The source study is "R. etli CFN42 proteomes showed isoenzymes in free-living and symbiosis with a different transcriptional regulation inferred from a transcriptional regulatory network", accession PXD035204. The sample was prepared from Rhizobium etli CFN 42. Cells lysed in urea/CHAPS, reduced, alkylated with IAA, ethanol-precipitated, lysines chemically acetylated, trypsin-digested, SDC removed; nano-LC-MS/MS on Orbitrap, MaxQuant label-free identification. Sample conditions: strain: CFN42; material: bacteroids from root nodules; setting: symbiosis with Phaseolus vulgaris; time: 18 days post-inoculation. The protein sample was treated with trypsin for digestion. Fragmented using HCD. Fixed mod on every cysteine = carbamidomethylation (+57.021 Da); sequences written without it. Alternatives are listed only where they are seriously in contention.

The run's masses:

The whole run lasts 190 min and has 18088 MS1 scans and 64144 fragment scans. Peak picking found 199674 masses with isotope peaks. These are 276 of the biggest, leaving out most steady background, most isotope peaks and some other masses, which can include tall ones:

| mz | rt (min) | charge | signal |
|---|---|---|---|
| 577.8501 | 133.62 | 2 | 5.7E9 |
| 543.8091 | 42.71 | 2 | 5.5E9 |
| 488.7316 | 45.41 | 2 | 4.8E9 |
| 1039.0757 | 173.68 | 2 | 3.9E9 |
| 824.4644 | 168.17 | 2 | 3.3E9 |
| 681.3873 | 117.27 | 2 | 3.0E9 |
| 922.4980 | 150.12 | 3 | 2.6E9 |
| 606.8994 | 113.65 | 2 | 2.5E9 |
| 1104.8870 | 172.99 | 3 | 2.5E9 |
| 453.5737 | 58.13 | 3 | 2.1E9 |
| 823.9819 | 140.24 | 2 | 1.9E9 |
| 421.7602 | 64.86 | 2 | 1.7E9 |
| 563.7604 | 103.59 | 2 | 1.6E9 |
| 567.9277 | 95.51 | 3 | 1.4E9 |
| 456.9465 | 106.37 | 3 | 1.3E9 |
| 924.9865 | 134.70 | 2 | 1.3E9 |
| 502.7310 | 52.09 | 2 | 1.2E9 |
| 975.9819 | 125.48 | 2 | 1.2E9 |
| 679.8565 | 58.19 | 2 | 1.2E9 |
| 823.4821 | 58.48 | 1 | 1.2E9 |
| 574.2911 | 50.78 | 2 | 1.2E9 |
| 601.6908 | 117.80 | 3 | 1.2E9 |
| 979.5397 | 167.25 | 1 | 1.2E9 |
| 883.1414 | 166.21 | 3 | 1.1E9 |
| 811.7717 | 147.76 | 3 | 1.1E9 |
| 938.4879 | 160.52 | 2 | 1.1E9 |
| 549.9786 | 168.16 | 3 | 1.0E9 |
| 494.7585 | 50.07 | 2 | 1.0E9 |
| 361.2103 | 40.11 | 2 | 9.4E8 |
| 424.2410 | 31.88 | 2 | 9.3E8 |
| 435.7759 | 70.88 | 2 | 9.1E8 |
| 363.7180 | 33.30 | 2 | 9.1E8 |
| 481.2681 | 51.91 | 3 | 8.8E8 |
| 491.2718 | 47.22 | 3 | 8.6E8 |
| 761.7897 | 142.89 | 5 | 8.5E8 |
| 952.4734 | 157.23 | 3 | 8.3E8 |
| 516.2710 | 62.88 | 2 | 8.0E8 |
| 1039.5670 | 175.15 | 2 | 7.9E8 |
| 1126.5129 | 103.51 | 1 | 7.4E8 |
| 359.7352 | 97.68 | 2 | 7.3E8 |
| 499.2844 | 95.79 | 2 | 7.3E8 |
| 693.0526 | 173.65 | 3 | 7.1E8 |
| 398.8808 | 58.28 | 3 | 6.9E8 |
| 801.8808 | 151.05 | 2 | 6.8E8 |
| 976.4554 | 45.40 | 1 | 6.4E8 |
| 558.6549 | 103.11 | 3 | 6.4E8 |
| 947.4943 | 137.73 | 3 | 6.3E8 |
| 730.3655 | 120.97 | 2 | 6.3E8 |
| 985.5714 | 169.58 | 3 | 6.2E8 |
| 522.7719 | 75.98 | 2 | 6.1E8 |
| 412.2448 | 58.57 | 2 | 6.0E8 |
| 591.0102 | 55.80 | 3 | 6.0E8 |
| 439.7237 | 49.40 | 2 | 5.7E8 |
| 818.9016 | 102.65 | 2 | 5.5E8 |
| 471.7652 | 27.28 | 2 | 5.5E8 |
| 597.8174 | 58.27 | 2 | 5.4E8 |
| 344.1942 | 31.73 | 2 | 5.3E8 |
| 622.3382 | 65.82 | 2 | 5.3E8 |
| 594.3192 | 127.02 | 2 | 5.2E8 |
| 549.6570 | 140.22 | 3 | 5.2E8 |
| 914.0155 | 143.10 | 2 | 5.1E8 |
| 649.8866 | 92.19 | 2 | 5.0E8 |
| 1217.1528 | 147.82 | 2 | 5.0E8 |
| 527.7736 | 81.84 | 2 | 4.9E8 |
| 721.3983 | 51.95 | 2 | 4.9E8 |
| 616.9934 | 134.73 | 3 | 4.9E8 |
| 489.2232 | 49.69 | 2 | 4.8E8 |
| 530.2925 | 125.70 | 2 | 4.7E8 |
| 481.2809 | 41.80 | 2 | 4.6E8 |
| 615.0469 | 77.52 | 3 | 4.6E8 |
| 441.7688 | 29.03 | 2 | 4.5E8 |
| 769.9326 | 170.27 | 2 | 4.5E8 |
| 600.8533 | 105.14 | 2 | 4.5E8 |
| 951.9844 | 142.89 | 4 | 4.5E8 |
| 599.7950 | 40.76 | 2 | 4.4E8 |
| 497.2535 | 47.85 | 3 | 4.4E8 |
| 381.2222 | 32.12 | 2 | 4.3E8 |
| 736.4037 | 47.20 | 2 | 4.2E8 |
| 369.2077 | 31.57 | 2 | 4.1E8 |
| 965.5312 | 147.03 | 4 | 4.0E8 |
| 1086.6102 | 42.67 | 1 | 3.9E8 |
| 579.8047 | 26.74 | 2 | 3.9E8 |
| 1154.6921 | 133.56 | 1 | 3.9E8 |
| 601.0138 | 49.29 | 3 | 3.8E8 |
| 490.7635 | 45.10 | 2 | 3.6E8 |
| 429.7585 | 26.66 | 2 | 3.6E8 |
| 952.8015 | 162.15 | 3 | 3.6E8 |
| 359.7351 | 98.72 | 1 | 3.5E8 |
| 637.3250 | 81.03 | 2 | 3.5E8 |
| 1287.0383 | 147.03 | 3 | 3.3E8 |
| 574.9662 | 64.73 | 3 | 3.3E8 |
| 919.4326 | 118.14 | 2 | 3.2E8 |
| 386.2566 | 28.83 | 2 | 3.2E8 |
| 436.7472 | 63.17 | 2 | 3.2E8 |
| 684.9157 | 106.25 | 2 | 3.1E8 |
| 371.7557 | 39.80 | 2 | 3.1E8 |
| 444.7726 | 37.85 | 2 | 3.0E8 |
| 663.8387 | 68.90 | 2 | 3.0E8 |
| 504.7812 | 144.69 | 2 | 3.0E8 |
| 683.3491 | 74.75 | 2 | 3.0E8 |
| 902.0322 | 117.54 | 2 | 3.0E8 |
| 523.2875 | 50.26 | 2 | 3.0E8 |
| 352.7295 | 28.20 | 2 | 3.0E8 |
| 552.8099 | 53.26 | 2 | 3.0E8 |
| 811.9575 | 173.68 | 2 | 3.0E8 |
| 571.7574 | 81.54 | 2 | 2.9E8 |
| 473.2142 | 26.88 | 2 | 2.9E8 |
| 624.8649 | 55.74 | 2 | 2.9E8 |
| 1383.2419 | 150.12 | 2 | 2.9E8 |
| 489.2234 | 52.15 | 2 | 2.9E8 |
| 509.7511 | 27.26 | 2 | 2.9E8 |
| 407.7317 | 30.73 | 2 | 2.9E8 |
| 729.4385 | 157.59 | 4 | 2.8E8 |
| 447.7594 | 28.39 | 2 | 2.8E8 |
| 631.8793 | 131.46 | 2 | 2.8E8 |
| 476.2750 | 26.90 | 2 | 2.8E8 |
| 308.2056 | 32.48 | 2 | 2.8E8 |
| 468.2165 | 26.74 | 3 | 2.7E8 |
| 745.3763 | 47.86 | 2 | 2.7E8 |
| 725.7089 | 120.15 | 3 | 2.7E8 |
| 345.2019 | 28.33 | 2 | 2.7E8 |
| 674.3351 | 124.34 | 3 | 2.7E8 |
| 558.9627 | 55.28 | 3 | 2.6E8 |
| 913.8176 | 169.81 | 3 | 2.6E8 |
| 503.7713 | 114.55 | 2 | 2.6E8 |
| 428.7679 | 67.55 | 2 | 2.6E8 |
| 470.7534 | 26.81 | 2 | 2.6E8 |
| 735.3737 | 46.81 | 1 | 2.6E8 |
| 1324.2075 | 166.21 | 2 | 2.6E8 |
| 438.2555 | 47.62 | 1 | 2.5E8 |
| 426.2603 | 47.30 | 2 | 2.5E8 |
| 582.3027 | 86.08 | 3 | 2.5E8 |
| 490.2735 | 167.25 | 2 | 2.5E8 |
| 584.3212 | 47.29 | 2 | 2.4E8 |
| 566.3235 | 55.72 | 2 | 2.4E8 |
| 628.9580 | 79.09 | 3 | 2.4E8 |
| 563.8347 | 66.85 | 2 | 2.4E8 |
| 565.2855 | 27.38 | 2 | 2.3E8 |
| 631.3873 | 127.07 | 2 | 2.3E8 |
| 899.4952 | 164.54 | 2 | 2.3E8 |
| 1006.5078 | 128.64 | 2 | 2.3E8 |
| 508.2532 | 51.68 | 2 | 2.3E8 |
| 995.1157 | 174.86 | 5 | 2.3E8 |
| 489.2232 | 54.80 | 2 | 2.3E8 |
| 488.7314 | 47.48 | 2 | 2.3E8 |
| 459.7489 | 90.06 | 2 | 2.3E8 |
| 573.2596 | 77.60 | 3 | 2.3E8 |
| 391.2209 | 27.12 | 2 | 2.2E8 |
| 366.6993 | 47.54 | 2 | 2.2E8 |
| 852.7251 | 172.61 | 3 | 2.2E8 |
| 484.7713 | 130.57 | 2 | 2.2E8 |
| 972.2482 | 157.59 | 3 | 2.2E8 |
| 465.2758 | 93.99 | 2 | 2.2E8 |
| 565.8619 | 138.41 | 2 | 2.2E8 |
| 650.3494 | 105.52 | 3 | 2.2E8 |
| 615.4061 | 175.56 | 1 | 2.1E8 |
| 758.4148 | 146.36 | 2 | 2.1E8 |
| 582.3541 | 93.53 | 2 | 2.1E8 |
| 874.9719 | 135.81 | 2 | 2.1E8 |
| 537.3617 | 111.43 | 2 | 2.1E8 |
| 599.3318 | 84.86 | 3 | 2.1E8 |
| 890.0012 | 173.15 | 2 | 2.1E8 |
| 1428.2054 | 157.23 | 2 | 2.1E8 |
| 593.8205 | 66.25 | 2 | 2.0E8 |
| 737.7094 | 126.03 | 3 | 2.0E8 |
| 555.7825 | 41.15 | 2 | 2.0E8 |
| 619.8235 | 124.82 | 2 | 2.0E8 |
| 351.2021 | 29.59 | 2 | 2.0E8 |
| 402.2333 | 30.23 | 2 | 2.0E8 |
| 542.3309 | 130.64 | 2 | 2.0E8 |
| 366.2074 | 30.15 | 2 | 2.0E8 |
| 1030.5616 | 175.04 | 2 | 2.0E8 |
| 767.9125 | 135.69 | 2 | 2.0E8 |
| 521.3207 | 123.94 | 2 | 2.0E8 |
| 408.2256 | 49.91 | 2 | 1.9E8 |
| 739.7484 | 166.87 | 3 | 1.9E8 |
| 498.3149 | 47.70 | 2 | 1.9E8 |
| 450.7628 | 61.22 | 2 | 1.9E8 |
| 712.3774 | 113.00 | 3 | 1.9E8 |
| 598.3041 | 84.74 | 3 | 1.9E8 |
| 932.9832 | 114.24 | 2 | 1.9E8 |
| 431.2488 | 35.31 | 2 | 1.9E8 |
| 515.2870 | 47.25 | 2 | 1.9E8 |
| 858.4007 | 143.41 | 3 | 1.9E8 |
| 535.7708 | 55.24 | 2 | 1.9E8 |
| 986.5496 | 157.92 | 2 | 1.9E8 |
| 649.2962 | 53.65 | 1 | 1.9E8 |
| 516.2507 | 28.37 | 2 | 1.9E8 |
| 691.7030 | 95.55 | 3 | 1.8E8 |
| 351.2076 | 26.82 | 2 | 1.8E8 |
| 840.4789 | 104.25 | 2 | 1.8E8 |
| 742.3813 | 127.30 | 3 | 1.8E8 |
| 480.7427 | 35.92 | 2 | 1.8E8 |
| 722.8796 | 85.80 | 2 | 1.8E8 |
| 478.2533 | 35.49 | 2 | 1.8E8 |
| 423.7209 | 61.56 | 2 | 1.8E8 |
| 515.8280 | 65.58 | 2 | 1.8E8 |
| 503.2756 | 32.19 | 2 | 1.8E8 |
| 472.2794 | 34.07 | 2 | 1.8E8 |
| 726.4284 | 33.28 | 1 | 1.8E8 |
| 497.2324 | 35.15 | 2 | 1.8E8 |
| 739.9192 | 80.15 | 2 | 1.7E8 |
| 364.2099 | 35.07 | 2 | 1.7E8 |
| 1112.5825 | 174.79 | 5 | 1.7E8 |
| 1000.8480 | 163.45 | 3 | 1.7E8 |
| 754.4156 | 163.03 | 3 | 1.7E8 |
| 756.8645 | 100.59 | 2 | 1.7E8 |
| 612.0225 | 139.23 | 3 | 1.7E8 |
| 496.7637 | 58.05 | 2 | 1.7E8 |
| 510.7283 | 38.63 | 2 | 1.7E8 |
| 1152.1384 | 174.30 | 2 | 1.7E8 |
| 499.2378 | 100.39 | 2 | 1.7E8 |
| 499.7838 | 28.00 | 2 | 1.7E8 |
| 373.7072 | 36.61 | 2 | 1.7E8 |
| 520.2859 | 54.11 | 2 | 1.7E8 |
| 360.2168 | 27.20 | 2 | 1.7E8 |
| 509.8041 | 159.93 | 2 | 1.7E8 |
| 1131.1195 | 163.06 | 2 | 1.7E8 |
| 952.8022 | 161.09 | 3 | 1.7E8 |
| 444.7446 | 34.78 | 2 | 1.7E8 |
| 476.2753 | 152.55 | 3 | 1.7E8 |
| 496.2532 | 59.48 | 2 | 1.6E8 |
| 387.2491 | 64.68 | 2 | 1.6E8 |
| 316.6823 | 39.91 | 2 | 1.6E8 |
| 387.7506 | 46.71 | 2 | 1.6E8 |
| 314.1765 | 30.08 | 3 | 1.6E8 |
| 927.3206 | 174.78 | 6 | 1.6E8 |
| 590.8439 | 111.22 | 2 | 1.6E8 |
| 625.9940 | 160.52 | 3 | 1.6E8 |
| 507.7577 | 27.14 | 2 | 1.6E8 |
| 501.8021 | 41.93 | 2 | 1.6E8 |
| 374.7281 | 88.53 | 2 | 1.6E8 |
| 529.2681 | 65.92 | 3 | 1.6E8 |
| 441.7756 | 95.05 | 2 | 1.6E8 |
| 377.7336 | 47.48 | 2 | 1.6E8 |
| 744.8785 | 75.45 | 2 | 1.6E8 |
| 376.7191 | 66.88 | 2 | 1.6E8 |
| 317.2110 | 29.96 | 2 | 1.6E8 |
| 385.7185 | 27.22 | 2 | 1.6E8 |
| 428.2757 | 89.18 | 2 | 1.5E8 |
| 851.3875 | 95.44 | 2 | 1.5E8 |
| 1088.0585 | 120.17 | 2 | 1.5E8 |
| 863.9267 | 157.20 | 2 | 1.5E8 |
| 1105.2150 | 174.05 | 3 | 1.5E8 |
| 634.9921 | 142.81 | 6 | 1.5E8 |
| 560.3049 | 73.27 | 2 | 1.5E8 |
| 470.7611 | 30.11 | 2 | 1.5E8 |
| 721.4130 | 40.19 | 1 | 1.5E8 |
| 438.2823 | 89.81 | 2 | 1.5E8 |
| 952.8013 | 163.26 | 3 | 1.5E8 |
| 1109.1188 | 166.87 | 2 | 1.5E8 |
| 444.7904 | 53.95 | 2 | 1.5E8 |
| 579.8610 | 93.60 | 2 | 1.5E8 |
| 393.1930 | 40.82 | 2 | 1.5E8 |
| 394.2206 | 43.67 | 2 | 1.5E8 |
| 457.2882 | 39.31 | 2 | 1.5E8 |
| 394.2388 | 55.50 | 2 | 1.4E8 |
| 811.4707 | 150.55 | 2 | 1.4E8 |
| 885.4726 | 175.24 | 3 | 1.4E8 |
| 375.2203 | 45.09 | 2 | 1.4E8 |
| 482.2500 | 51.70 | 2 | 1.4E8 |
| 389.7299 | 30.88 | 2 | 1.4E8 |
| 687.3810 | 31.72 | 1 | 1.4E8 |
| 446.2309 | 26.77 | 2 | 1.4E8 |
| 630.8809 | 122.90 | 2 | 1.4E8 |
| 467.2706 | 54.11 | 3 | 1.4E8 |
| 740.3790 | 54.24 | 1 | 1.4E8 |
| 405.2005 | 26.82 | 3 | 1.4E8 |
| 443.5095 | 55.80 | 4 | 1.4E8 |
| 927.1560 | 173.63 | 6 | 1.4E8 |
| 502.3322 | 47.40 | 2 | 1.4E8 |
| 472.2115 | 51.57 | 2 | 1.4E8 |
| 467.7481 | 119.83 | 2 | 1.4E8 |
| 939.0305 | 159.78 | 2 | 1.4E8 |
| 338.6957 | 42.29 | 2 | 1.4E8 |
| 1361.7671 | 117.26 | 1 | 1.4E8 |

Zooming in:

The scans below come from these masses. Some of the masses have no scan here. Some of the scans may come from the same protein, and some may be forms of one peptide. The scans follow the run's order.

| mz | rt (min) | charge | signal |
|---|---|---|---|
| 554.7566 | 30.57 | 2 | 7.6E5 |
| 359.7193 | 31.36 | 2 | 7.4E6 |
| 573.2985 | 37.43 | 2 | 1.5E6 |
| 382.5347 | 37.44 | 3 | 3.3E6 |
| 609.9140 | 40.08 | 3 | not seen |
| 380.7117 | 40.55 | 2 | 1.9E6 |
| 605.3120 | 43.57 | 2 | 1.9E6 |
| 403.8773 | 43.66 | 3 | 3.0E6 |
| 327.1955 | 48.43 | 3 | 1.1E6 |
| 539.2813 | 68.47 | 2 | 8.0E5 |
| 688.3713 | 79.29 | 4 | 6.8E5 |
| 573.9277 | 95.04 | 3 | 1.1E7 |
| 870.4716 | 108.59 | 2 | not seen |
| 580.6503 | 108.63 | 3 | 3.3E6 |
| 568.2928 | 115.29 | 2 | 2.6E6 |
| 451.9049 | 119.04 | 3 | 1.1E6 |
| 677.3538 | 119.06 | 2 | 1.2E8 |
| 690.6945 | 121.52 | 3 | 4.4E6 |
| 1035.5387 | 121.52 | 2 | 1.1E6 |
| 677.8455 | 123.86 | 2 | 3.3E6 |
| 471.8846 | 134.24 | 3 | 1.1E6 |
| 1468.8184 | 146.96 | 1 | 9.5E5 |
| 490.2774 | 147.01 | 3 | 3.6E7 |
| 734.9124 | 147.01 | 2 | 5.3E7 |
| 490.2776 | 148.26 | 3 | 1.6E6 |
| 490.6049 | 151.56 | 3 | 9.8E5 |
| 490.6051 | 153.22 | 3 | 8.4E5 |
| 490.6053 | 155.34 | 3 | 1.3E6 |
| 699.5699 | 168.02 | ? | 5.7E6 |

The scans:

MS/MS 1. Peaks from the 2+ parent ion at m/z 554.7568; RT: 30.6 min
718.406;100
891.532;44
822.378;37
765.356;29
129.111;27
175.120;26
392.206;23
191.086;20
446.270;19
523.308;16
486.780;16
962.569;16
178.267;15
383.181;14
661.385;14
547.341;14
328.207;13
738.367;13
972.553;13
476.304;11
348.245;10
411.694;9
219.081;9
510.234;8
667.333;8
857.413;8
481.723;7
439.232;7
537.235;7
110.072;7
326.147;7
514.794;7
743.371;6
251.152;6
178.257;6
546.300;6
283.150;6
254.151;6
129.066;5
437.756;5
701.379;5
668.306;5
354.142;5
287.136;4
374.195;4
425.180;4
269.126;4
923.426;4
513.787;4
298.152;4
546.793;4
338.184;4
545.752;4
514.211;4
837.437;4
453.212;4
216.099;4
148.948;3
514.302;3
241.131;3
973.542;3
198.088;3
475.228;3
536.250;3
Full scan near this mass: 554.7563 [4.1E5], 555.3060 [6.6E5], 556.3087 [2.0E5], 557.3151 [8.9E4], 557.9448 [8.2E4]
Marked peaks:
- 129.066: b2
- 175.120: y1
- 198.088: internal-GGT-H2O
- 216.099: internal-GGT
- 269.126: b4-H2O
- 287.136: b4
- 326.147: b5-H2O
- 338.184: y2
- 383.181: y6++
- 411.694: y7++
- 439.232: y3
- 453.212: y8-H2O++
- 481.723: y9-H2O++
- 510.234: y10-H2O++
- 536.250: y4-H2O
- 545.752: precursor-H2O++
- 668.306: y5
- 765.356: y6
- 822.378: y7
- 923.426: y8
ID: AGGTGPNDTYR
Confidence in the match: 0.99

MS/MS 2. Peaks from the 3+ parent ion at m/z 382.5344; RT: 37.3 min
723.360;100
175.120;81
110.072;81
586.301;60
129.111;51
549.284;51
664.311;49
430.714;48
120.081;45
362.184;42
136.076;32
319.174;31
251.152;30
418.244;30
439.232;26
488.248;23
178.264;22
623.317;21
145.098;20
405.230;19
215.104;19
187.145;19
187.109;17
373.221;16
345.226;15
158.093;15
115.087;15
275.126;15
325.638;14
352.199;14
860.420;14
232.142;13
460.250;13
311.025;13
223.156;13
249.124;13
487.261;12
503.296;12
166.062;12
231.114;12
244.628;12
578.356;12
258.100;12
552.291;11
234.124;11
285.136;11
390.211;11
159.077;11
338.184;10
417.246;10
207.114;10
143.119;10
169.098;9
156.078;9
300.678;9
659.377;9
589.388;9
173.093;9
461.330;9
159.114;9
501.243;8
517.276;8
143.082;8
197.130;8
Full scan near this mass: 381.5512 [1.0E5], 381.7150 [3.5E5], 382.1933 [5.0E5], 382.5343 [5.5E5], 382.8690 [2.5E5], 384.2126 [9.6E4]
Marked peaks:
- 110.072: imm H
- 120.081: imm F
- 136.076: imm Y
- 145.098: a2
- 158.093: y1-NH3
- 173.093: b2
- 175.120: y1
- 223.156: internal-LH-CO
- 231.114: internal-FT-H2O
- 249.124: internal-FT
- 251.152: internal-LH
- 275.126: internal-HH
- 285.136: internal-HF
- 338.184: y2
- 352.199: internal-TLH
- 362.184: y5++
- 405.230: b4-H2O
- 430.714: y6++
- 439.232: y3
- 487.261: y7++
- 586.301: y4
- 723.360: y5
- 860.420: y6
ID: ATLHHFTYR
Confidence in the match: 0.99
Probably co-isolated: VDMVGSR, charge 2, m/z 382.19; its peaks: b2 215.104, y3 319.174, y4 418.244, y5 549.284, y6 664.311

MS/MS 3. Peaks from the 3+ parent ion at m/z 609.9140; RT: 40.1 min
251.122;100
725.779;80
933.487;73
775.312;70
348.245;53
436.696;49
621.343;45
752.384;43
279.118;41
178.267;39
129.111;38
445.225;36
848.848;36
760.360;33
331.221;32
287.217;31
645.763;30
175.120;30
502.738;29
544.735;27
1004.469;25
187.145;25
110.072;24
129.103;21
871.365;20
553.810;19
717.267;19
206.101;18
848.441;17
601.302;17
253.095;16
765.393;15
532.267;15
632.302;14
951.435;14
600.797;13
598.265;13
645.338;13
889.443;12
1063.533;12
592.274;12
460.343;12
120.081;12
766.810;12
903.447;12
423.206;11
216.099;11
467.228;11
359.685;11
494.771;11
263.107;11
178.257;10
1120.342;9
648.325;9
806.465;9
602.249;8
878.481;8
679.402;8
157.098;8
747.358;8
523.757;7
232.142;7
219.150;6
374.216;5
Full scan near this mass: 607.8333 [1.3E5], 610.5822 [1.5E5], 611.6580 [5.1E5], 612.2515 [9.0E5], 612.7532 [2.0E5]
Marked peaks:
- 110.072: imm H
- 120.081: imm F
- 175.120: y1
- 251.122: a2
- 279.118: b2
- 331.221: y2
- 436.696: y6++
- 544.735: y8++
- 602.249: y9++
- 645.763: y10++
- 717.267: y11-NH3++
- 725.779: y11++
- 775.312: y12++
- 848.848: y13++
ID: MFVCSDTDHCEDRR
Confidence in the match: 0.99

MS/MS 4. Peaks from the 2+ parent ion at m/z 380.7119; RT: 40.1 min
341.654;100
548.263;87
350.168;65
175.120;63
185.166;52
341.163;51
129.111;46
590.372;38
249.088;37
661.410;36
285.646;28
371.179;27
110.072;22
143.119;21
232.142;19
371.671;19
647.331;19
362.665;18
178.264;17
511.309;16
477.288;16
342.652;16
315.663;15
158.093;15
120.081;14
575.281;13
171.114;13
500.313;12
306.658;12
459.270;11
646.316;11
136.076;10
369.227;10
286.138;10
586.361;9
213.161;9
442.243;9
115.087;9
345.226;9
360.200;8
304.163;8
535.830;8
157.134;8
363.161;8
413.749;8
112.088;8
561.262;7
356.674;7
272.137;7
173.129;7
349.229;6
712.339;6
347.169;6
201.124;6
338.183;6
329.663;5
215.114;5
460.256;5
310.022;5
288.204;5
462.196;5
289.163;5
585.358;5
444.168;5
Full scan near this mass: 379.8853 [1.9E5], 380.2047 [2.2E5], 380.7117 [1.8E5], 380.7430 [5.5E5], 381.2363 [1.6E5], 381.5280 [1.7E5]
Marked peaks:
- 112.088: imm R-NH3
- 158.093: y1-NH3
- 175.120: y1
- 185.166: a2
- 213.161: b2
- 215.114: y2-NH3
- 232.142: y2
- 272.137: y3-NH3
- 289.163: y3
- 360.200: y4
- 548.263: y6
- 647.331: y7
ID: IVGMAGGR
Confidence in the match: 0.99

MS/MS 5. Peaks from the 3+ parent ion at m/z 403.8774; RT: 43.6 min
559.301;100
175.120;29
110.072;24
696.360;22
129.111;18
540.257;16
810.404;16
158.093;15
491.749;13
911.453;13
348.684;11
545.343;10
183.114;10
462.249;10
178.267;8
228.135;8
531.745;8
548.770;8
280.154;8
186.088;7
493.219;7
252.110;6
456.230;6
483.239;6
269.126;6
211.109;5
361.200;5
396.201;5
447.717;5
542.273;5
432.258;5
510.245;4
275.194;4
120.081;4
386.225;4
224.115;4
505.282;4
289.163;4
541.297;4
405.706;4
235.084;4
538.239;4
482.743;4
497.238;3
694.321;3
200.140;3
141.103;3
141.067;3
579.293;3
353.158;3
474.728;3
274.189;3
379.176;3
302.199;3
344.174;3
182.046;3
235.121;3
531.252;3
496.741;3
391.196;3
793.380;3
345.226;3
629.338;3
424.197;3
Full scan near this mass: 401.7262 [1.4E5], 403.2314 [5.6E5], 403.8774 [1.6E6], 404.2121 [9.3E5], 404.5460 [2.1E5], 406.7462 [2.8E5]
Marked peaks:
- 110.072: imm H
- 158.093: y1-NH3
- 175.120: y1
- 186.088: internal-NA
- 200.140: a2
- 211.109: b2-NH3
- 224.115: internal-NH-CO
- 228.135: b2
- 235.121: internal-HP
- 252.110: internal-NH
- 280.154: y4++
- 344.174: y2-NH3
- 348.684: y5++
- 353.158: internal-TNH
- 361.200: y2
- 405.706: y6++
- 424.197: internal-ATNH
- 447.717: y7-NH3++
- 456.230: y7++
- 462.249: y3
- 482.743: y8-H2O++
- 483.239: y8-NH3++
- 491.749: y8++
- 497.238: b5-NH3
- 540.257: y9-NH3++
- 542.273: y4-NH3
- 548.770: y9++
- 559.301: y4
- 696.360: y5
- 793.380: y6-NH3
- 810.404: y6
- 911.453: y7
ID: INATNHPTWR
Confidence in the match: 0.99

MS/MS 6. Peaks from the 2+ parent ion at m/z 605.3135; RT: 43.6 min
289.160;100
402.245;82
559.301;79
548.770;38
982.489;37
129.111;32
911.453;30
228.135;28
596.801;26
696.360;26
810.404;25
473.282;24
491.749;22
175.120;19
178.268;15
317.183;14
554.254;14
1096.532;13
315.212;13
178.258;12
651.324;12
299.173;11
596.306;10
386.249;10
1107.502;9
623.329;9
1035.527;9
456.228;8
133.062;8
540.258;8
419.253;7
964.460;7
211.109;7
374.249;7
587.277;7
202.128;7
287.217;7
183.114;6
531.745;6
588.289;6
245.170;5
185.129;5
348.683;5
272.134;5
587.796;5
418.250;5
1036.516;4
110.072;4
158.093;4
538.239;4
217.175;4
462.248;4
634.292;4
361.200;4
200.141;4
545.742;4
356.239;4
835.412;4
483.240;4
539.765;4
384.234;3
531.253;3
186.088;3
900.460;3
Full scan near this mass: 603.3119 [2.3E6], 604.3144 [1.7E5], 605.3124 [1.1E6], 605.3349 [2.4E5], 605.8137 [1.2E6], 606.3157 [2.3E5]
The same neutral mass as scan 5, in a different charge state and at about the same time. Shared peaks include scan 5's y4, y5, y5++, y6, y7, y7++, y8++ and y9++.
Marked peaks:
- 110.072: imm H
- 158.093: y1-NH3
- 175.120: y1
- 186.088: internal-NA
- 200.141: a2
- 211.109: b2-NH3
- 228.135: b2
- 299.173: b3
- 348.683: y5++
- 361.200: y2
- 456.228: y7++
- 462.248: y3
- 483.240: y8-NH3++
- 491.749: y8++
- 539.765: y9-H2O++
- 540.258: y9-NH3++
- 548.770: y9++
- 559.301: y4
- 596.306: precursor-H2O++
- 596.801: precursor-NH3++
- 623.329: a6
- 634.292: b6-NH3
- 651.324: b6
- 696.360: y5
- 810.404: y6
- 911.453: y7
- 982.489: y8
- 1096.532: y9
ID: INATNHPTWR
Confidence in the match: 0.99

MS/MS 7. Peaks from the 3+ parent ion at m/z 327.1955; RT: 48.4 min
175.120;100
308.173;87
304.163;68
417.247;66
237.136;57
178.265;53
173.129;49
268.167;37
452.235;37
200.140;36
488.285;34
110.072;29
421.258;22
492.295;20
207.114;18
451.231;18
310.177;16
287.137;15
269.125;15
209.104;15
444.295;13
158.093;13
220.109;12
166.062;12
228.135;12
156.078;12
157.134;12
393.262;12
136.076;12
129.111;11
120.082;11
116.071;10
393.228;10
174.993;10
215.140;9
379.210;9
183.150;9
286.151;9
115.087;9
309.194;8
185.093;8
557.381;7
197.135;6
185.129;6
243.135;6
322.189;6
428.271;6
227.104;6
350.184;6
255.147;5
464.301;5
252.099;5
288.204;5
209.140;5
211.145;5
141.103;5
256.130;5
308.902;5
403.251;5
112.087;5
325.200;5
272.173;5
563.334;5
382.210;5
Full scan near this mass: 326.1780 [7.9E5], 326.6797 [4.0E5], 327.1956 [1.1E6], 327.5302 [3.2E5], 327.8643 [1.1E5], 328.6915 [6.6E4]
Marked peaks:
- 110.072: imm H
- 112.087: imm R-NH3
- 157.134: internal-AI-CO
- 158.093: y1-NH3
- 175.120: y1
- 185.129: internal-AI
- 209.104: internal-HA
- 209.140: a2
- 215.140: internal-LE-CO
- 237.136: b2
- 243.135: internal-LE
- 286.151: y2-H2O
- 287.137: y2-NH3
- 304.163: y2
- 308.173: b3
- 322.189: internal-HAI
- 393.228: internal-HAIA
- 393.262: a4
- 403.251: b4-H2O
- 417.247: y3
- 421.258: b4
- 464.301: a5
- 488.285: y4
- 492.295: b5
- 563.334: b6
ID: VHAIAALER
Confidence in the match: 0.99

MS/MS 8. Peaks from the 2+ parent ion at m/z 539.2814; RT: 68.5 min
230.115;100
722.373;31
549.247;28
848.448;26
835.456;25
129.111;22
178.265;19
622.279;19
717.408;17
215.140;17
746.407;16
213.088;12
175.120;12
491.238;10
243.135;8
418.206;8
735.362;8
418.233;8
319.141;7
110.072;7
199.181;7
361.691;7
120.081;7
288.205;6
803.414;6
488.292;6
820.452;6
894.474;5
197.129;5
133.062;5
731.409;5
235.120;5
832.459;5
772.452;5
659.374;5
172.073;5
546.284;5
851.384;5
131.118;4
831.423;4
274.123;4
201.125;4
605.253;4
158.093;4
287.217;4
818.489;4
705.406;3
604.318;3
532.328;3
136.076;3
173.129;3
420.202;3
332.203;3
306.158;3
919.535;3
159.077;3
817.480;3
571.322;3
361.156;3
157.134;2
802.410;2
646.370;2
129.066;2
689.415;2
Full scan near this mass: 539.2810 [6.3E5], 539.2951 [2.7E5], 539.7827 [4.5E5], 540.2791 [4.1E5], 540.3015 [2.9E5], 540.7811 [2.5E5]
Marked peaks:
- 110.072: imm H
- 133.062: y1
- 199.181: a2
- 213.088: y2-NH3
- 230.115: y2
- 306.158: internal-PHA
- 361.156: y3
- 420.202: internal-PHAN
- 491.238: internal-PHANA
- 532.328: b5
- 622.279: internal-PHANAM
- 646.370: b6
- 689.415: a7
- 717.408: b7
- 820.452: a8
- 831.423: b8-NH3
- 848.448: b8
- 851.384: y8
ID: LLPHANAMPN
Confidence in the match: 0.99

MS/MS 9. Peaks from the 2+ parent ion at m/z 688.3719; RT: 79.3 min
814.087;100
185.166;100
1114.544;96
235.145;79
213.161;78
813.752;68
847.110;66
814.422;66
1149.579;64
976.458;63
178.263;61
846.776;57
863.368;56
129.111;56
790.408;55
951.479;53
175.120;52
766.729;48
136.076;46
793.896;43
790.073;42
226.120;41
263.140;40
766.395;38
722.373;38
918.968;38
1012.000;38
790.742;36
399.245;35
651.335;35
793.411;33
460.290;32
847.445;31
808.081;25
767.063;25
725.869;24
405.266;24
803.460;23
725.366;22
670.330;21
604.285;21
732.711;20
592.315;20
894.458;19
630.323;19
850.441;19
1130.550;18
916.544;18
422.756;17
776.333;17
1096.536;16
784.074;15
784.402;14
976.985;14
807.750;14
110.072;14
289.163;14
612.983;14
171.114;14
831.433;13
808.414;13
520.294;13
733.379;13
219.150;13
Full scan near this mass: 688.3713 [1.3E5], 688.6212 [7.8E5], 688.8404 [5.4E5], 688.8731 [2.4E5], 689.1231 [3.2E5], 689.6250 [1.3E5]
Marked peaks: -
ID: not identified

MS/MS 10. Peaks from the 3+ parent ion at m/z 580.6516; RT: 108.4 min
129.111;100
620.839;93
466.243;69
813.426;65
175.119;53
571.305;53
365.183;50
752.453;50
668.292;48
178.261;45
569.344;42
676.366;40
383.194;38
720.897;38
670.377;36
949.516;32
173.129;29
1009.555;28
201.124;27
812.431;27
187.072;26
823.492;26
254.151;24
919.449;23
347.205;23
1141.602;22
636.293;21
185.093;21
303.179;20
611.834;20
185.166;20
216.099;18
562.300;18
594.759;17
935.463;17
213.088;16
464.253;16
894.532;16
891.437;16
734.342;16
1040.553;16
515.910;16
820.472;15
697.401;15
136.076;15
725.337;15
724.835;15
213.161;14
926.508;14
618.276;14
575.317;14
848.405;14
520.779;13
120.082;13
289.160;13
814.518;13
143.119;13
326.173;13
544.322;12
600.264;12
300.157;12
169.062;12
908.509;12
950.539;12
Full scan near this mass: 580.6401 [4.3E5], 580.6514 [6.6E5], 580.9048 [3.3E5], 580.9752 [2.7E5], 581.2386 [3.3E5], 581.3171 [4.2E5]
Marked peaks:
- 169.062: b2-H2O
- 175.119: y1
- 187.072: b2
- 300.157: b3
- 347.205: y3
- 383.194: b4-H2O
- 466.243: internal-TNLH
- 520.779: y9++
- 562.300: y10-H2O++
- 571.305: y10++
- 575.317: y5
- 611.834: y11-H2O++
- 620.839: y11++
- 670.377: y12++
- 676.366: y6
- 720.897: y13++
- 813.426: y7
- 926.508: y8
- 1040.553: y9
- 1141.602: y10
ID: EGITVVTNLHTLDTAR
Confidence in the match: 0.99

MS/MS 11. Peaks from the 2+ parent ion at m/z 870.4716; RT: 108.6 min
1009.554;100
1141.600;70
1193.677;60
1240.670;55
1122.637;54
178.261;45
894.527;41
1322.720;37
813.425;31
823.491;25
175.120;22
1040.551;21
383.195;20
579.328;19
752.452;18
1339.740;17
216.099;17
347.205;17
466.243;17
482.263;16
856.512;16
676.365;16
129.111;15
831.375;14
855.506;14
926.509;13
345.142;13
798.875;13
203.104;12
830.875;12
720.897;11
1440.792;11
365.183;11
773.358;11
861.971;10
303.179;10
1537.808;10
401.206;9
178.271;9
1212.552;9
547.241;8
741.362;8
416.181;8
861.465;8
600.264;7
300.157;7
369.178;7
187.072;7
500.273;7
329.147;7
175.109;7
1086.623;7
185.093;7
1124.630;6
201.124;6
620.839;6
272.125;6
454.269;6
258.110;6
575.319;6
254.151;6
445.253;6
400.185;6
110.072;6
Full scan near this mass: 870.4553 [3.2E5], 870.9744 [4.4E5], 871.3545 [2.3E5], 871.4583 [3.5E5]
The same neutral mass as scan 10, at another charge and at about the same time. Recurring here: that scan's y5, y6, y7, y8, y9, y10, y11++ and y13++.
Marked peaks:
- 110.072: imm H
- 175.120: y1
- 187.072: b2
- 300.157: b3
- 347.205: y3
- 383.195: b4-H2O
- 401.206: b4
- 466.243: internal-TNLH
- 482.263: b5-H2O
- 500.273: b5
- 575.319: y5
- 620.839: y11++
- 676.365: y6
- 720.897: y13++
- 813.425: y7
- 861.465: precursor-H2O++
- 861.971: precursor-H2O++ isotope
- 926.509: y8
- 1040.551: y9
- 1141.600: y10
- 1240.670: y11
- 1322.720: y12-NH3
- 1339.740: y12
- 1440.792: y13
ID: EGITVVTNLHTLDTAR
Confidence in the match: 0.99

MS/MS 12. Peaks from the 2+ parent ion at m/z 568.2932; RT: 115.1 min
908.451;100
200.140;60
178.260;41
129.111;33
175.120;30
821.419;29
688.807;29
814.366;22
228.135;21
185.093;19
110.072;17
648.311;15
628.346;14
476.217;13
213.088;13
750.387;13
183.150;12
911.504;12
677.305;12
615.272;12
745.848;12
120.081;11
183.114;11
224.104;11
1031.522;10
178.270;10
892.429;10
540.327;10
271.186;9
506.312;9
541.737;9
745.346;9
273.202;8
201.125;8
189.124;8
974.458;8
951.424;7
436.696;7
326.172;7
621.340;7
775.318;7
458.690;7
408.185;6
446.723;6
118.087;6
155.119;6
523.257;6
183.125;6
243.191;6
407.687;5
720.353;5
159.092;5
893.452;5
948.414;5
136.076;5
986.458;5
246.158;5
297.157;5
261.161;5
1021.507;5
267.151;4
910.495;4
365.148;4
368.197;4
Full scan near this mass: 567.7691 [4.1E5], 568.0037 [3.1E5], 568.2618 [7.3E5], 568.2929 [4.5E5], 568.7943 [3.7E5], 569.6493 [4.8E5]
Marked peaks:
- 120.081: imm F
- 175.120: y1
- 200.140: a2
- 228.135: b2
- 246.158: y2
- 297.157: b3-H2O
- 368.197: b4-H2O
- 506.312: y4
- 621.340: y5
- 750.387: y6
- 821.419: y7
- 908.451: y8
ID: NLSAEDFLAR
Confidence in the match: 0.99

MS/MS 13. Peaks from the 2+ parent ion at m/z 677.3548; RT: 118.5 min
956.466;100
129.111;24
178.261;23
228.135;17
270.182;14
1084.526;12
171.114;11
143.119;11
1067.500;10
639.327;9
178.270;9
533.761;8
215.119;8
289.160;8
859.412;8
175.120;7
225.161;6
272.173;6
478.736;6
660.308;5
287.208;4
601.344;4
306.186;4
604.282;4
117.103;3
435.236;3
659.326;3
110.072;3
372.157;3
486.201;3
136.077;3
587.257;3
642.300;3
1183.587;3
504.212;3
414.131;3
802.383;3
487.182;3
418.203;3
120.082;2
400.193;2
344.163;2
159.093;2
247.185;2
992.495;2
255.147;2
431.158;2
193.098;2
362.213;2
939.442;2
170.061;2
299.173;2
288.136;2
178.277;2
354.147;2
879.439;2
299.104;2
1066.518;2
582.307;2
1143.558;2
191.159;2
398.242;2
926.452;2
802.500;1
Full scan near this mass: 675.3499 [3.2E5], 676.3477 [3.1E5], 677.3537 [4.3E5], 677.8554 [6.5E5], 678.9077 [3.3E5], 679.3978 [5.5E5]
Marked peaks:
- 120.082: imm F
- 136.077: imm Y
- 143.119: a2
- 171.114: b2
- 175.120: y1
- 228.135: internal-VQ
- 255.147: y2-NH3
- 270.182: b3
- 272.173: y2
- 398.242: b4
- 435.236: y3
- 478.736: y8++
- 582.307: y4
- 639.327: y5
- 859.412: y7
- 939.442: y8-NH3
- 956.466: y8
- 1067.500: y9-NH3
- 1084.526: y9
- 1183.587: y10
ID: GLVQPGYGFYPR
Confidence in the match: 0.99

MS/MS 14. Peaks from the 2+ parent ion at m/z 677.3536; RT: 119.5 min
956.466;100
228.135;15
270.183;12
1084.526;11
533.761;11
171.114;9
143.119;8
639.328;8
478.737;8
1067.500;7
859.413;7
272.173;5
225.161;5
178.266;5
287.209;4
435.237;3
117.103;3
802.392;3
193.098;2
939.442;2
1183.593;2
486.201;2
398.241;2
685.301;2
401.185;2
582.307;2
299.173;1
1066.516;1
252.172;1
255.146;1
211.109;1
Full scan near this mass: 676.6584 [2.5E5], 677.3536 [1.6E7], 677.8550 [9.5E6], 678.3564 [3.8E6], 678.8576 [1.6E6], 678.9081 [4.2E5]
Same precursor as scan 13. Shared peaks include scan 13's y3, y4, y5, y7, y8, y8++, y9 and y10.
Marked peaks:
- 143.119: a2
- 171.114: b2
- 228.135: internal-VQ
- 252.172: b3-H2O
- 255.146: y2-NH3
- 270.183: b3
- 272.173: y2
- 398.241: b4
- 435.237: y3
- 478.737: y8++
- 582.307: y4
- 639.328: y5
- 685.301: internal-PGYGFY
- 802.392: y6
- 859.413: y7
- 939.442: y8-NH3
- 956.466: y8
- 1067.500: y9-NH3
- 1084.526: y9
- 1183.593: y10
ID: GLVQPGYGFYPR
Confidence in the match: 0.99

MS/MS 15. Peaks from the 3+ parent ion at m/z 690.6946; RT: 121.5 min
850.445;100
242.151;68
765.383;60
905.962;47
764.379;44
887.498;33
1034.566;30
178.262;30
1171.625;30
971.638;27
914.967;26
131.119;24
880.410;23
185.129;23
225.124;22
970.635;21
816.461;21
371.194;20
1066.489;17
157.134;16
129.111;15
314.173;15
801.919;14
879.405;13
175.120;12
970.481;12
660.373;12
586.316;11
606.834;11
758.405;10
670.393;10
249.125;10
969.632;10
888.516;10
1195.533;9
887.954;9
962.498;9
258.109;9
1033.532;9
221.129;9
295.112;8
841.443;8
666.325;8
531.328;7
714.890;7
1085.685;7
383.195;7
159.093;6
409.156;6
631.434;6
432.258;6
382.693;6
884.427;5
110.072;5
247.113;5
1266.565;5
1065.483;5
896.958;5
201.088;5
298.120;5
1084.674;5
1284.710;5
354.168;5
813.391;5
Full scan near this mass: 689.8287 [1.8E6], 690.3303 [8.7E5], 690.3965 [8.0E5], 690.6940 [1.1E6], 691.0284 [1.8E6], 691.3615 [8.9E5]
Marked peaks:
- 110.072: imm H
- 175.120: y1
- 225.124: b2-NH3
- 242.151: b2
- 258.109: internal-QE
- 354.168: b3-NH3
- 371.194: b3
- 432.258: y4
- 531.328: y5
- 586.316: y11++
- 660.373: y6
- 714.890: y14++
- 758.405: y15++
- 801.919: y16++
- 816.461: y8
- 841.443: y17-H2O++
- 850.445: y17++
- 887.498: y9
- 905.962: y18-H2O++
- 914.967: y18++
- 970.481: y19-NH3++
- 1034.566: y10
- 1171.625: y11
- 1284.710: y12
ID: LQEPSSGSIHFAGVEVSGLR
Confidence in the match: 0.99

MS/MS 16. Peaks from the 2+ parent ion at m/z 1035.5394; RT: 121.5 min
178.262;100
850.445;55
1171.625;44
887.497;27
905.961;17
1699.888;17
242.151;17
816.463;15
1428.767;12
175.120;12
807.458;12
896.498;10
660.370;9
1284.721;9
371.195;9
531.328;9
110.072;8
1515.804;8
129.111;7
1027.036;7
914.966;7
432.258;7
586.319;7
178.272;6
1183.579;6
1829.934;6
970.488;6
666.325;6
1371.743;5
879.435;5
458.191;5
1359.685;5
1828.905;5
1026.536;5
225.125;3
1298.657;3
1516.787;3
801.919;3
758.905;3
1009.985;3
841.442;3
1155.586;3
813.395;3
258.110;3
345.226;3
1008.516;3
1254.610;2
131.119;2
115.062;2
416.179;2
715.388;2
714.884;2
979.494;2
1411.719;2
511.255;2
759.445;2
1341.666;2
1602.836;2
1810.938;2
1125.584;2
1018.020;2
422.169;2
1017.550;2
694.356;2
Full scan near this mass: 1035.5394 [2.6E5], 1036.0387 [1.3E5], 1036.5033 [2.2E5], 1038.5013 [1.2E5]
The same neutral mass as scan 15, in a different charge state and at about the same time. The peaks in common include that scan's y9, y11, y11++, y12, y14++, y16++, y17++ and y18++.
Marked peaks:
- 110.072: imm H
- 175.120: y1
- 225.125: b2-NH3
- 242.151: b2
- 258.110: internal-QE
- 345.226: y3
- 371.195: b3
- 416.179: internal-PSSGS
- 432.258: y4
- 531.328: y5
- 586.319: y11++
- 660.370: y6
- 714.884: y14++
- 715.388: y14++ isotope
- 759.445: y7
- 801.919: y16++
- 816.463: y8
- 841.442: y17-H2O++
- 850.445: y17++
- 887.497: y9
- 905.961: y18-H2O++
- 914.966: y18++
- 970.488: y19-NH3++
- 1017.550: y10-NH3
- 1026.536: precursor-H2O++
- 1027.036: precursor-NH3++
- 1155.586: a11
- 1171.625: y11
- 1183.579: b11
- 1254.610: b12
- 1284.721: y12
- 1371.743: y13
- 1428.767: y14
- 1515.804: y15
- 1602.836: y16
- 1699.888: y17
ID: LQEPSSGSIHFAGVEVSGLR
Confidence in the match: 0.99

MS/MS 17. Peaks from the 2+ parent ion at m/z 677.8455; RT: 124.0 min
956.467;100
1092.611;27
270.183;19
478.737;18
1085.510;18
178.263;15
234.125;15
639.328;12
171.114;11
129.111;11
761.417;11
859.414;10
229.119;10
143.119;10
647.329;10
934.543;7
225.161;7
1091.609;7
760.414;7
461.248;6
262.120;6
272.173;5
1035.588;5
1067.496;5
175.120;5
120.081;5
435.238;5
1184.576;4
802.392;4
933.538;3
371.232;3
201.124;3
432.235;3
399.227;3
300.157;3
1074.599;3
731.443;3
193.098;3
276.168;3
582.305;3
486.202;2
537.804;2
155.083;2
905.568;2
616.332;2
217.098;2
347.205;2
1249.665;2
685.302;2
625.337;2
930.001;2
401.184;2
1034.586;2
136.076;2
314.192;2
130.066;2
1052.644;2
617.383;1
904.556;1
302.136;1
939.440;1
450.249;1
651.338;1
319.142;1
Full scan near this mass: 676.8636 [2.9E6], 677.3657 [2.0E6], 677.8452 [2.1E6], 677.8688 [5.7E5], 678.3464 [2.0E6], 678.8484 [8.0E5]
Compared with scan 13, this peptide measures about 0.98 Da heavier. Shared peaks include scan 13's y1, y2, y3, y4, y5, y7, y8 and y8++. Moved by the same mass: that scan's b4 to 399.227, y9 to 1085.510, y10 to 1184.576.
Marked peaks:
- 120.081: imm F
- 136.076: imm Y
- 143.119: a2
- 155.083: internal-PG
- 171.114: b2
- 175.120: y1
- 201.124: internal-VQ(+0.98)-CO
- 229.119: internal-VQ(+0.98)
- 270.183: b3
- 272.173: y2
- 371.232: a4
- 399.227: b4
- 435.238: y3
- 478.737: y8++
- 582.305: y4
- 639.328: y5
- 685.302: internal-PGYGFY
- 802.392: y6
- 859.414: y7
- 939.440: y8-NH3
- 956.467: y8
- 1085.510: y9
- 1184.576: y10
ID: GLVQ(+0.98)PGYGFYPR
Confidence in the match: 0.99

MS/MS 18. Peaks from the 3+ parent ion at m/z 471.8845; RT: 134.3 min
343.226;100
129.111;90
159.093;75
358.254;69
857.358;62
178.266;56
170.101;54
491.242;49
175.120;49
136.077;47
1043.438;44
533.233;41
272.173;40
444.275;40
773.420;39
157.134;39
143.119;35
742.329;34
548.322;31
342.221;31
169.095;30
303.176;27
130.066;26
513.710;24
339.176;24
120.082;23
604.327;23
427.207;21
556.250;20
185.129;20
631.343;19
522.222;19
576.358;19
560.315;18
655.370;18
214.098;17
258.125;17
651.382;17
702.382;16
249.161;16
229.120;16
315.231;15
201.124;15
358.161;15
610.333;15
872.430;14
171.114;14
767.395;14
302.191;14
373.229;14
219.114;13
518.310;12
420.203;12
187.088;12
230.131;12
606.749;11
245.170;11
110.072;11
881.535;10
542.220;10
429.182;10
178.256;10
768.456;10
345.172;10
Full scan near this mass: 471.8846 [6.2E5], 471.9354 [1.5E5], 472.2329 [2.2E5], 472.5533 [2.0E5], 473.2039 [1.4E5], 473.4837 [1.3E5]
Marked peaks:
- 110.072: imm H
- 157.134: a2
- 159.093: imm W
- 175.120: y1
- 185.129: b2
- 427.207: y3
- 429.182: y6++
- 513.710: y7-NH3++
- 522.222: y7++
- 556.250: y4
- 606.749: y8-NH3++
- 742.329: y5
- 857.358: y6
- 1043.438: y7
ID: LAWWDWEHDR
Confidence in the match: 0.99

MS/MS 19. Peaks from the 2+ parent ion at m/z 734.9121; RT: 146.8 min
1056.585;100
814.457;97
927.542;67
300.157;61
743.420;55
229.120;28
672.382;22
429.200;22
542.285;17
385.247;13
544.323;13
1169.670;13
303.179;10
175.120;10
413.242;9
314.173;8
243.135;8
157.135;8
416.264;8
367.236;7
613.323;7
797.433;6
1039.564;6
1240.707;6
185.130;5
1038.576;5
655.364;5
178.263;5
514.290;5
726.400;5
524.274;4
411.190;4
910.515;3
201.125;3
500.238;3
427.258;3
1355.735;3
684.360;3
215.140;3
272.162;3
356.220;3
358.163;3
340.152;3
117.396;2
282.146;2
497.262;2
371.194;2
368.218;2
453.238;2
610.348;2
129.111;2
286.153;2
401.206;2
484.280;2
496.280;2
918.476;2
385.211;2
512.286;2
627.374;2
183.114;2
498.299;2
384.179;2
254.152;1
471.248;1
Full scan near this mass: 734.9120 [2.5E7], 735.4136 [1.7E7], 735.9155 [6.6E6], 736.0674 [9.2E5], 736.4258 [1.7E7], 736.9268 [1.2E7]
Marked peaks:
- 157.135: internal-AI-CO
- 175.120: y1
- 185.130: internal-AI
- 201.125: a2
- 215.140: internal-IE-CO
- 229.120: b2
- 243.135: internal-IE
- 272.162: a3
- 282.146: b3-H2O
- 286.153: y2-NH3
- 300.157: b3
- 303.179: y2
- 314.173: internal-AIE
- 356.220: internal-IEI
- 385.211: internal-EIAA
- 385.247: a4
- 413.242: b4
- 416.264: y3
- 427.258: internal-AIEI
- 429.200: internal-DAIE
- 514.290: a5
- 524.274: b5-H2O
- 542.285: b5
- 544.323: y4
- 627.374: a6
- 655.364: b6
- 672.382: y5
- 743.420: y6
- 814.457: y7
- 910.515: y8-NH3
- 927.542: y8
- 1038.576: y9-H2O
- 1039.564: y9-NH3
- 1056.585: y9
- 1169.670: y10
- 1240.707: y11
- 1355.735: y12
ID: LDAIEIAAQQLQR
Confidence in the match: 0.99

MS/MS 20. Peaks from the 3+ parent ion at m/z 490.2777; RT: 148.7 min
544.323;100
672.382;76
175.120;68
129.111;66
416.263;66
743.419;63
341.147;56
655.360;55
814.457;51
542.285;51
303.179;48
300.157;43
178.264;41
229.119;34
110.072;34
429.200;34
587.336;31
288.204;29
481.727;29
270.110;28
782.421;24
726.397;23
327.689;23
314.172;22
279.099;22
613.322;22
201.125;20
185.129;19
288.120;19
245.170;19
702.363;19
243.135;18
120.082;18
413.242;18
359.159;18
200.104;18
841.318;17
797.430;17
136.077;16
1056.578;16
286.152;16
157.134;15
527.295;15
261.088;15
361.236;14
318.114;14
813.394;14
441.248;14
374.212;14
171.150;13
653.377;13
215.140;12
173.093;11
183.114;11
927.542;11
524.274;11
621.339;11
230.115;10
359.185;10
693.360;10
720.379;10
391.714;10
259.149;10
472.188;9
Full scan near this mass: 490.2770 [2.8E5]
Same neutral mass as scan 19, at another charge, but 2 min later. The peaks in common include that scan's y2, y3, y4, y5, y6, y7, y8 and y9.
Marked peaks:
- 157.134: internal-AI-CO
- 175.120: y1
- 185.129: internal-AI
- 200.104: internal-AQ
- 201.125: a2
- 215.140: internal-IE-CO
- 229.119: b2
- 243.135: internal-IE
- 286.152: y2-NH3
- 300.157: b3
- 303.179: y2
- 314.172: internal-AIE
- 413.242: b4
- 416.263: y3
- 429.200: internal-DAIE
- 441.248: internal-AQQL
- 524.274: b5-H2O
- 527.295: y4-NH3
- 542.285: b5
- 544.323: y4
- 672.382: y5
- 743.419: y6
- 814.457: y7
- 927.542: y8
- 1056.578: y9
ID: LDAIEIAAQQLQR
Confidence in the match: 0.99

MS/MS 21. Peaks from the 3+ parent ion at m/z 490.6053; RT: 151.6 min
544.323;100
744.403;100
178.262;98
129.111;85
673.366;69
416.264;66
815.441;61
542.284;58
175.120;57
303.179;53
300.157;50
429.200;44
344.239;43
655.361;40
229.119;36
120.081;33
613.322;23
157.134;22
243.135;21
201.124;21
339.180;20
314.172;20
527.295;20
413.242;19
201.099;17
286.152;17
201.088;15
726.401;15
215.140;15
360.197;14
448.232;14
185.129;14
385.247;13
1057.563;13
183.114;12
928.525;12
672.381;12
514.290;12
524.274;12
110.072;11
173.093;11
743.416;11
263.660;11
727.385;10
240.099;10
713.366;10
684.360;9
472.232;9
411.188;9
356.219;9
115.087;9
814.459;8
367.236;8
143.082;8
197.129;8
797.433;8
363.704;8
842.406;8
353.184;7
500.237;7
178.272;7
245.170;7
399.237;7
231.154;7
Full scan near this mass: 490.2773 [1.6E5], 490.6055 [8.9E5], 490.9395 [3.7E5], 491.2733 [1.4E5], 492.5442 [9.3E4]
Compared with scan 20, the neutral mass is about 0.98 Da heavier. Shared peaks include that scan's b2, b3, b4, b5, y1, y2, y3 and y4. Shifted by that mass: scan 20's y5 to 673.366, y6 to 744.403, y7 to 815.441, y8 to 928.525, y9 to 1057.563.
Marked peaks:
- 115.087: internal-AA-CO
- 143.082: internal-AA
- 157.134: internal-AI-CO
- 173.093: internal-AQ(+0.98)-CO
- 175.120: y1
- 185.129: internal-AI
- 201.088: internal-AQ(+0.98)
- 201.124: a2
- 215.140: internal-IE-CO
- 229.119: b2
- 243.135: internal-IE
- 286.152: y2-NH3
- 300.157: b3
- 303.179: y2
- 314.172: internal-AIE
- 356.219: internal-IEI
- 385.247: a4
- 399.237: y3-NH3
- 413.242: b4
- 416.264: y3
- 429.200: internal-DAIE
- 514.290: a5
- 524.274: b5-H2O
- 527.295: y4-NH3
- 542.284: b5
- 544.323: y4
- 673.366: y5
- 726.401: b7
- 744.403: y6
- 815.441: y7
- 928.525: y8
- 1057.563: y9
ID: LDAIEIAAQ(+0.98)QLQR
Confidence in the match: 0.98

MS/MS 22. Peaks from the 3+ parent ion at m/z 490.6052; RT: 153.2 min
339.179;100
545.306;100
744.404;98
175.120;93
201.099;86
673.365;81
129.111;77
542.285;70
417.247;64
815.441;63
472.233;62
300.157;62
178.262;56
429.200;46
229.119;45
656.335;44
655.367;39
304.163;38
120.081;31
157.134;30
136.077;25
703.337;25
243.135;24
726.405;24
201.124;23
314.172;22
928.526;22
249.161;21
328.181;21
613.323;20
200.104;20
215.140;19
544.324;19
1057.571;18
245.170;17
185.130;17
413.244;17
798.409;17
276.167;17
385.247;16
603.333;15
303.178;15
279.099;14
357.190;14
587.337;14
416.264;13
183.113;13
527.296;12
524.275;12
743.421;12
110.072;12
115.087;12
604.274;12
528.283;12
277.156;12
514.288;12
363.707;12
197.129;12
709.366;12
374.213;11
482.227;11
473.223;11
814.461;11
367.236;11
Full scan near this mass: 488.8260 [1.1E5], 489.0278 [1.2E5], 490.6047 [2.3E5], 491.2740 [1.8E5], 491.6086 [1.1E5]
Same precursor as scan 21, but 2 min later. A modification may sit on another residue here, which would move the fragments between the two sites. The peaks in common include scan 21's b5, b7, y1, y5, y6, y7, y8 and y9.
Marked peaks:
- 157.134: internal-AI-CO
- 175.120: y1
- 185.130: internal-AI
- 200.104: internal-AQ
- 201.124: a2
- 215.140: internal-IE-CO
- 229.119: b2
- 243.135: internal-IE
- 300.157: b3
- 304.163: y2
- 314.172: internal-AIE
- 385.247: a4
- 413.244: b4
- 417.247: y3
- 429.200: internal-DAIE
- 514.288: a5
- 524.275: b5-H2O
- 527.296: y4-H2O
- 528.283: y4-NH3
- 542.285: b5
- 545.306: y4
- 655.367: b6
- 656.335: y5-NH3
- 673.365: y5
- 726.405: b7
- 744.404: y6
- 798.409: y7-NH3
- 815.441: y7
- 928.526: y8
- 1057.571: y9
ID: LDAIEIAAQQLQ(+0.98)R
Confidence in the match: 0.80
Runners-up: LDAIEIAAQQ(+0.98)LQR (prob. 0.15)
The fragments leave the site open.

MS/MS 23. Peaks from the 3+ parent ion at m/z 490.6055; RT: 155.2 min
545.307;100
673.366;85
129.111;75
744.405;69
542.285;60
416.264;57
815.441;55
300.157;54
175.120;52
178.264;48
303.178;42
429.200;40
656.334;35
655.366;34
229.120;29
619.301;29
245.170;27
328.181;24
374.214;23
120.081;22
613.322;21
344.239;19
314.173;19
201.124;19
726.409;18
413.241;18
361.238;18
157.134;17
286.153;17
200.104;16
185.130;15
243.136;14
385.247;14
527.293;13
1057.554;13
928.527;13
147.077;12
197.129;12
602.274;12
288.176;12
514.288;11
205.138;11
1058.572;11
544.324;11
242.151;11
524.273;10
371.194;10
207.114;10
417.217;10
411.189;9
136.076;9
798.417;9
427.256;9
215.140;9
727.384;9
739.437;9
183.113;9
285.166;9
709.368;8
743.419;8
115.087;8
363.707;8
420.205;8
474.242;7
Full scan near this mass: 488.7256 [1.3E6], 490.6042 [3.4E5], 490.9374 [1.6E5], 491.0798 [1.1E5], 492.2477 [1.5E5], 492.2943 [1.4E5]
Same precursor as scan 21, but 4 min later. A modification may sit on another residue here, which would move the fragments between the two sites. Recurring here: scan 21's b7, y1, y2, y3, y5, y6, y7 and y8.
Marked peaks:
- 157.134: internal-AI-CO
- 175.120: y1
- 185.130: internal-AI
- 200.104: internal-AQ
- 201.124: a2
- 215.140: internal-IE-CO
- 229.120: b2
- 242.151: internal-LQ
- 243.136: internal-IE
- 286.153: y2-NH3
- 300.157: b3
- 303.178: y2
- 314.173: internal-AIE
- 371.194: internal-QQ(+0.98)L
- 385.247: a4
- 413.241: b4
- 416.264: y3
- 427.256: internal-AIEI
- 429.200: internal-DAIE
- 514.288: a5
- 524.273: b5-H2O
- 527.293: y4-H2O
- 542.285: b5
- 545.307: y4
- 655.366: b6
- 656.334: y5-NH3
- 673.366: y5
- 726.409: b7
- 727.384: y6-NH3
- 744.405: y6
- 798.417: y7-NH3
- 815.441: y7
- 928.527: y8
ID: LDAIEIAAQQ(+0.98)LQR
Confidence in the match: 0.90
Runners-up: LDAIEIAAQ(+0.98)QLQR (prob. 0.05)
The fragments leave the site open.

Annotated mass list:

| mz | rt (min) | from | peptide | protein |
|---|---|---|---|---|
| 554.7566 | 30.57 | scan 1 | AGGTGPNDTYR | Sugar ABC transporter, substrate-binding protein (Q2K264) |
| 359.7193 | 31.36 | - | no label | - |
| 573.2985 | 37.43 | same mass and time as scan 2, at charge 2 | ATLHHFTYR | Probable acetyltransferase protein (Q2KDV0) |
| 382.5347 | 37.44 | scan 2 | ATLHHFTYR | Probable acetyltransferase protein (Q2KDV0) |
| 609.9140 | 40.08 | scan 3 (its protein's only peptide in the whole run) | MFVCSDTDHCEDRR | phnJ (rests on one peptide) |
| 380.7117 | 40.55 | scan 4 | IVGMAGGR | phnC |
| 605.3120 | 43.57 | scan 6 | INATNHPTWR | Probable acetyltransferase protein (Q2KDV0) |
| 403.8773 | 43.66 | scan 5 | INATNHPTWR | Probable acetyltransferase protein (Q2KDV0) |
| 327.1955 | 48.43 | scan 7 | VHAIAALER | phnC |
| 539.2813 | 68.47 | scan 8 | LLPHANAMPN | Sugar ABC transporter, substrate-binding protein (Q2K264) |
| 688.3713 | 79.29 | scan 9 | no label | - |
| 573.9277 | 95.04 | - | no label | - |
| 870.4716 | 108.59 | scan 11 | EGITVVTNLHTLDTAR | phnC |
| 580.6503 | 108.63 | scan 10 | EGITVVTNLHTLDTAR | phnC |
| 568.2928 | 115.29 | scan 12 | NLSAEDFLAR | Probable acetyltransferase protein (Q2KDV0) |
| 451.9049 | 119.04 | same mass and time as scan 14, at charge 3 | GLVQPGYGFYPR | Sugar ABC transporter, substrate-binding protein (Q2K264) |
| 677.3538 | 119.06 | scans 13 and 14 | GLVQPGYGFYPR | Sugar ABC transporter, substrate-binding protein (Q2K264) |
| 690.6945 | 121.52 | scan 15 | LQEPSSGSIHFAGVEVSGLR | phnC |
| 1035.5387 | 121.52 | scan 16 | LQEPSSGSIHFAGVEVSGLR | phnC |
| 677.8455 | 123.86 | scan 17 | GLVQ(+0.98)PGYGFYPR | Sugar ABC transporter, substrate-binding protein (Q2K264) |
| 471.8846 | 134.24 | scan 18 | LAWWDWEHDR | Probable acetyltransferase protein (Q2KDV0) |
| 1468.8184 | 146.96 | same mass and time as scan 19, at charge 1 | LDAIEIAAQQLQR | Sugar ABC transporter, substrate-binding protein (Q2K264) |
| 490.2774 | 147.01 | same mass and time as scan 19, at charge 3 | LDAIEIAAQQLQR | Sugar ABC transporter, substrate-binding protein (Q2K264) |
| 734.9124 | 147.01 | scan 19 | LDAIEIAAQQLQR | Sugar ABC transporter, substrate-binding protein (Q2K264) |
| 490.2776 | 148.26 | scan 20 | LDAIEIAAQQLQR | Sugar ABC transporter, substrate-binding protein (Q2K264) |
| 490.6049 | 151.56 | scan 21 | LDAIEIAAQ(+0.98)QLQR | Sugar ABC transporter, substrate-binding protein (Q2K264) |
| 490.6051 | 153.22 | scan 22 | LDAIEIAAQQLQ(+0.98)R (site uncertain) | Sugar ABC transporter, substrate-binding protein (Q2K264) |
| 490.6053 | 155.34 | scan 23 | LDAIEIAAQQ(+0.98)LQR (site uncertain) | Sugar ABC transporter, substrate-binding protein (Q2K264) |
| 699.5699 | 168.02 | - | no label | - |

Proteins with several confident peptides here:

- Scans 1, 8, 13, 14, 17, 19, 20, 21, 22 and 23: 4 peptides of Sugar ABC transporter, substrate-binding protein (RHE_PB00139, Q2K264). These scans cover residues 35-58, 203-214 and 392-401 of its 448 residues.
- Scans 2, 5, 6, 12 and 18: 4 peptides of Probable acetyltransferase protein (RHE_CH00161, Q2KDV0). These scans cover residues 68-86, 174-183 and 193-202 of its 205 residues.
- Scans 4, 7, 10, 11, 15 and 16: 4 peptides of Phosphonates import ATP-binding protein PhnC (phnC, Q2KDV1). These scans cover residues 50-69, 123-131, 194-209 and 215-222 of its 281 residues.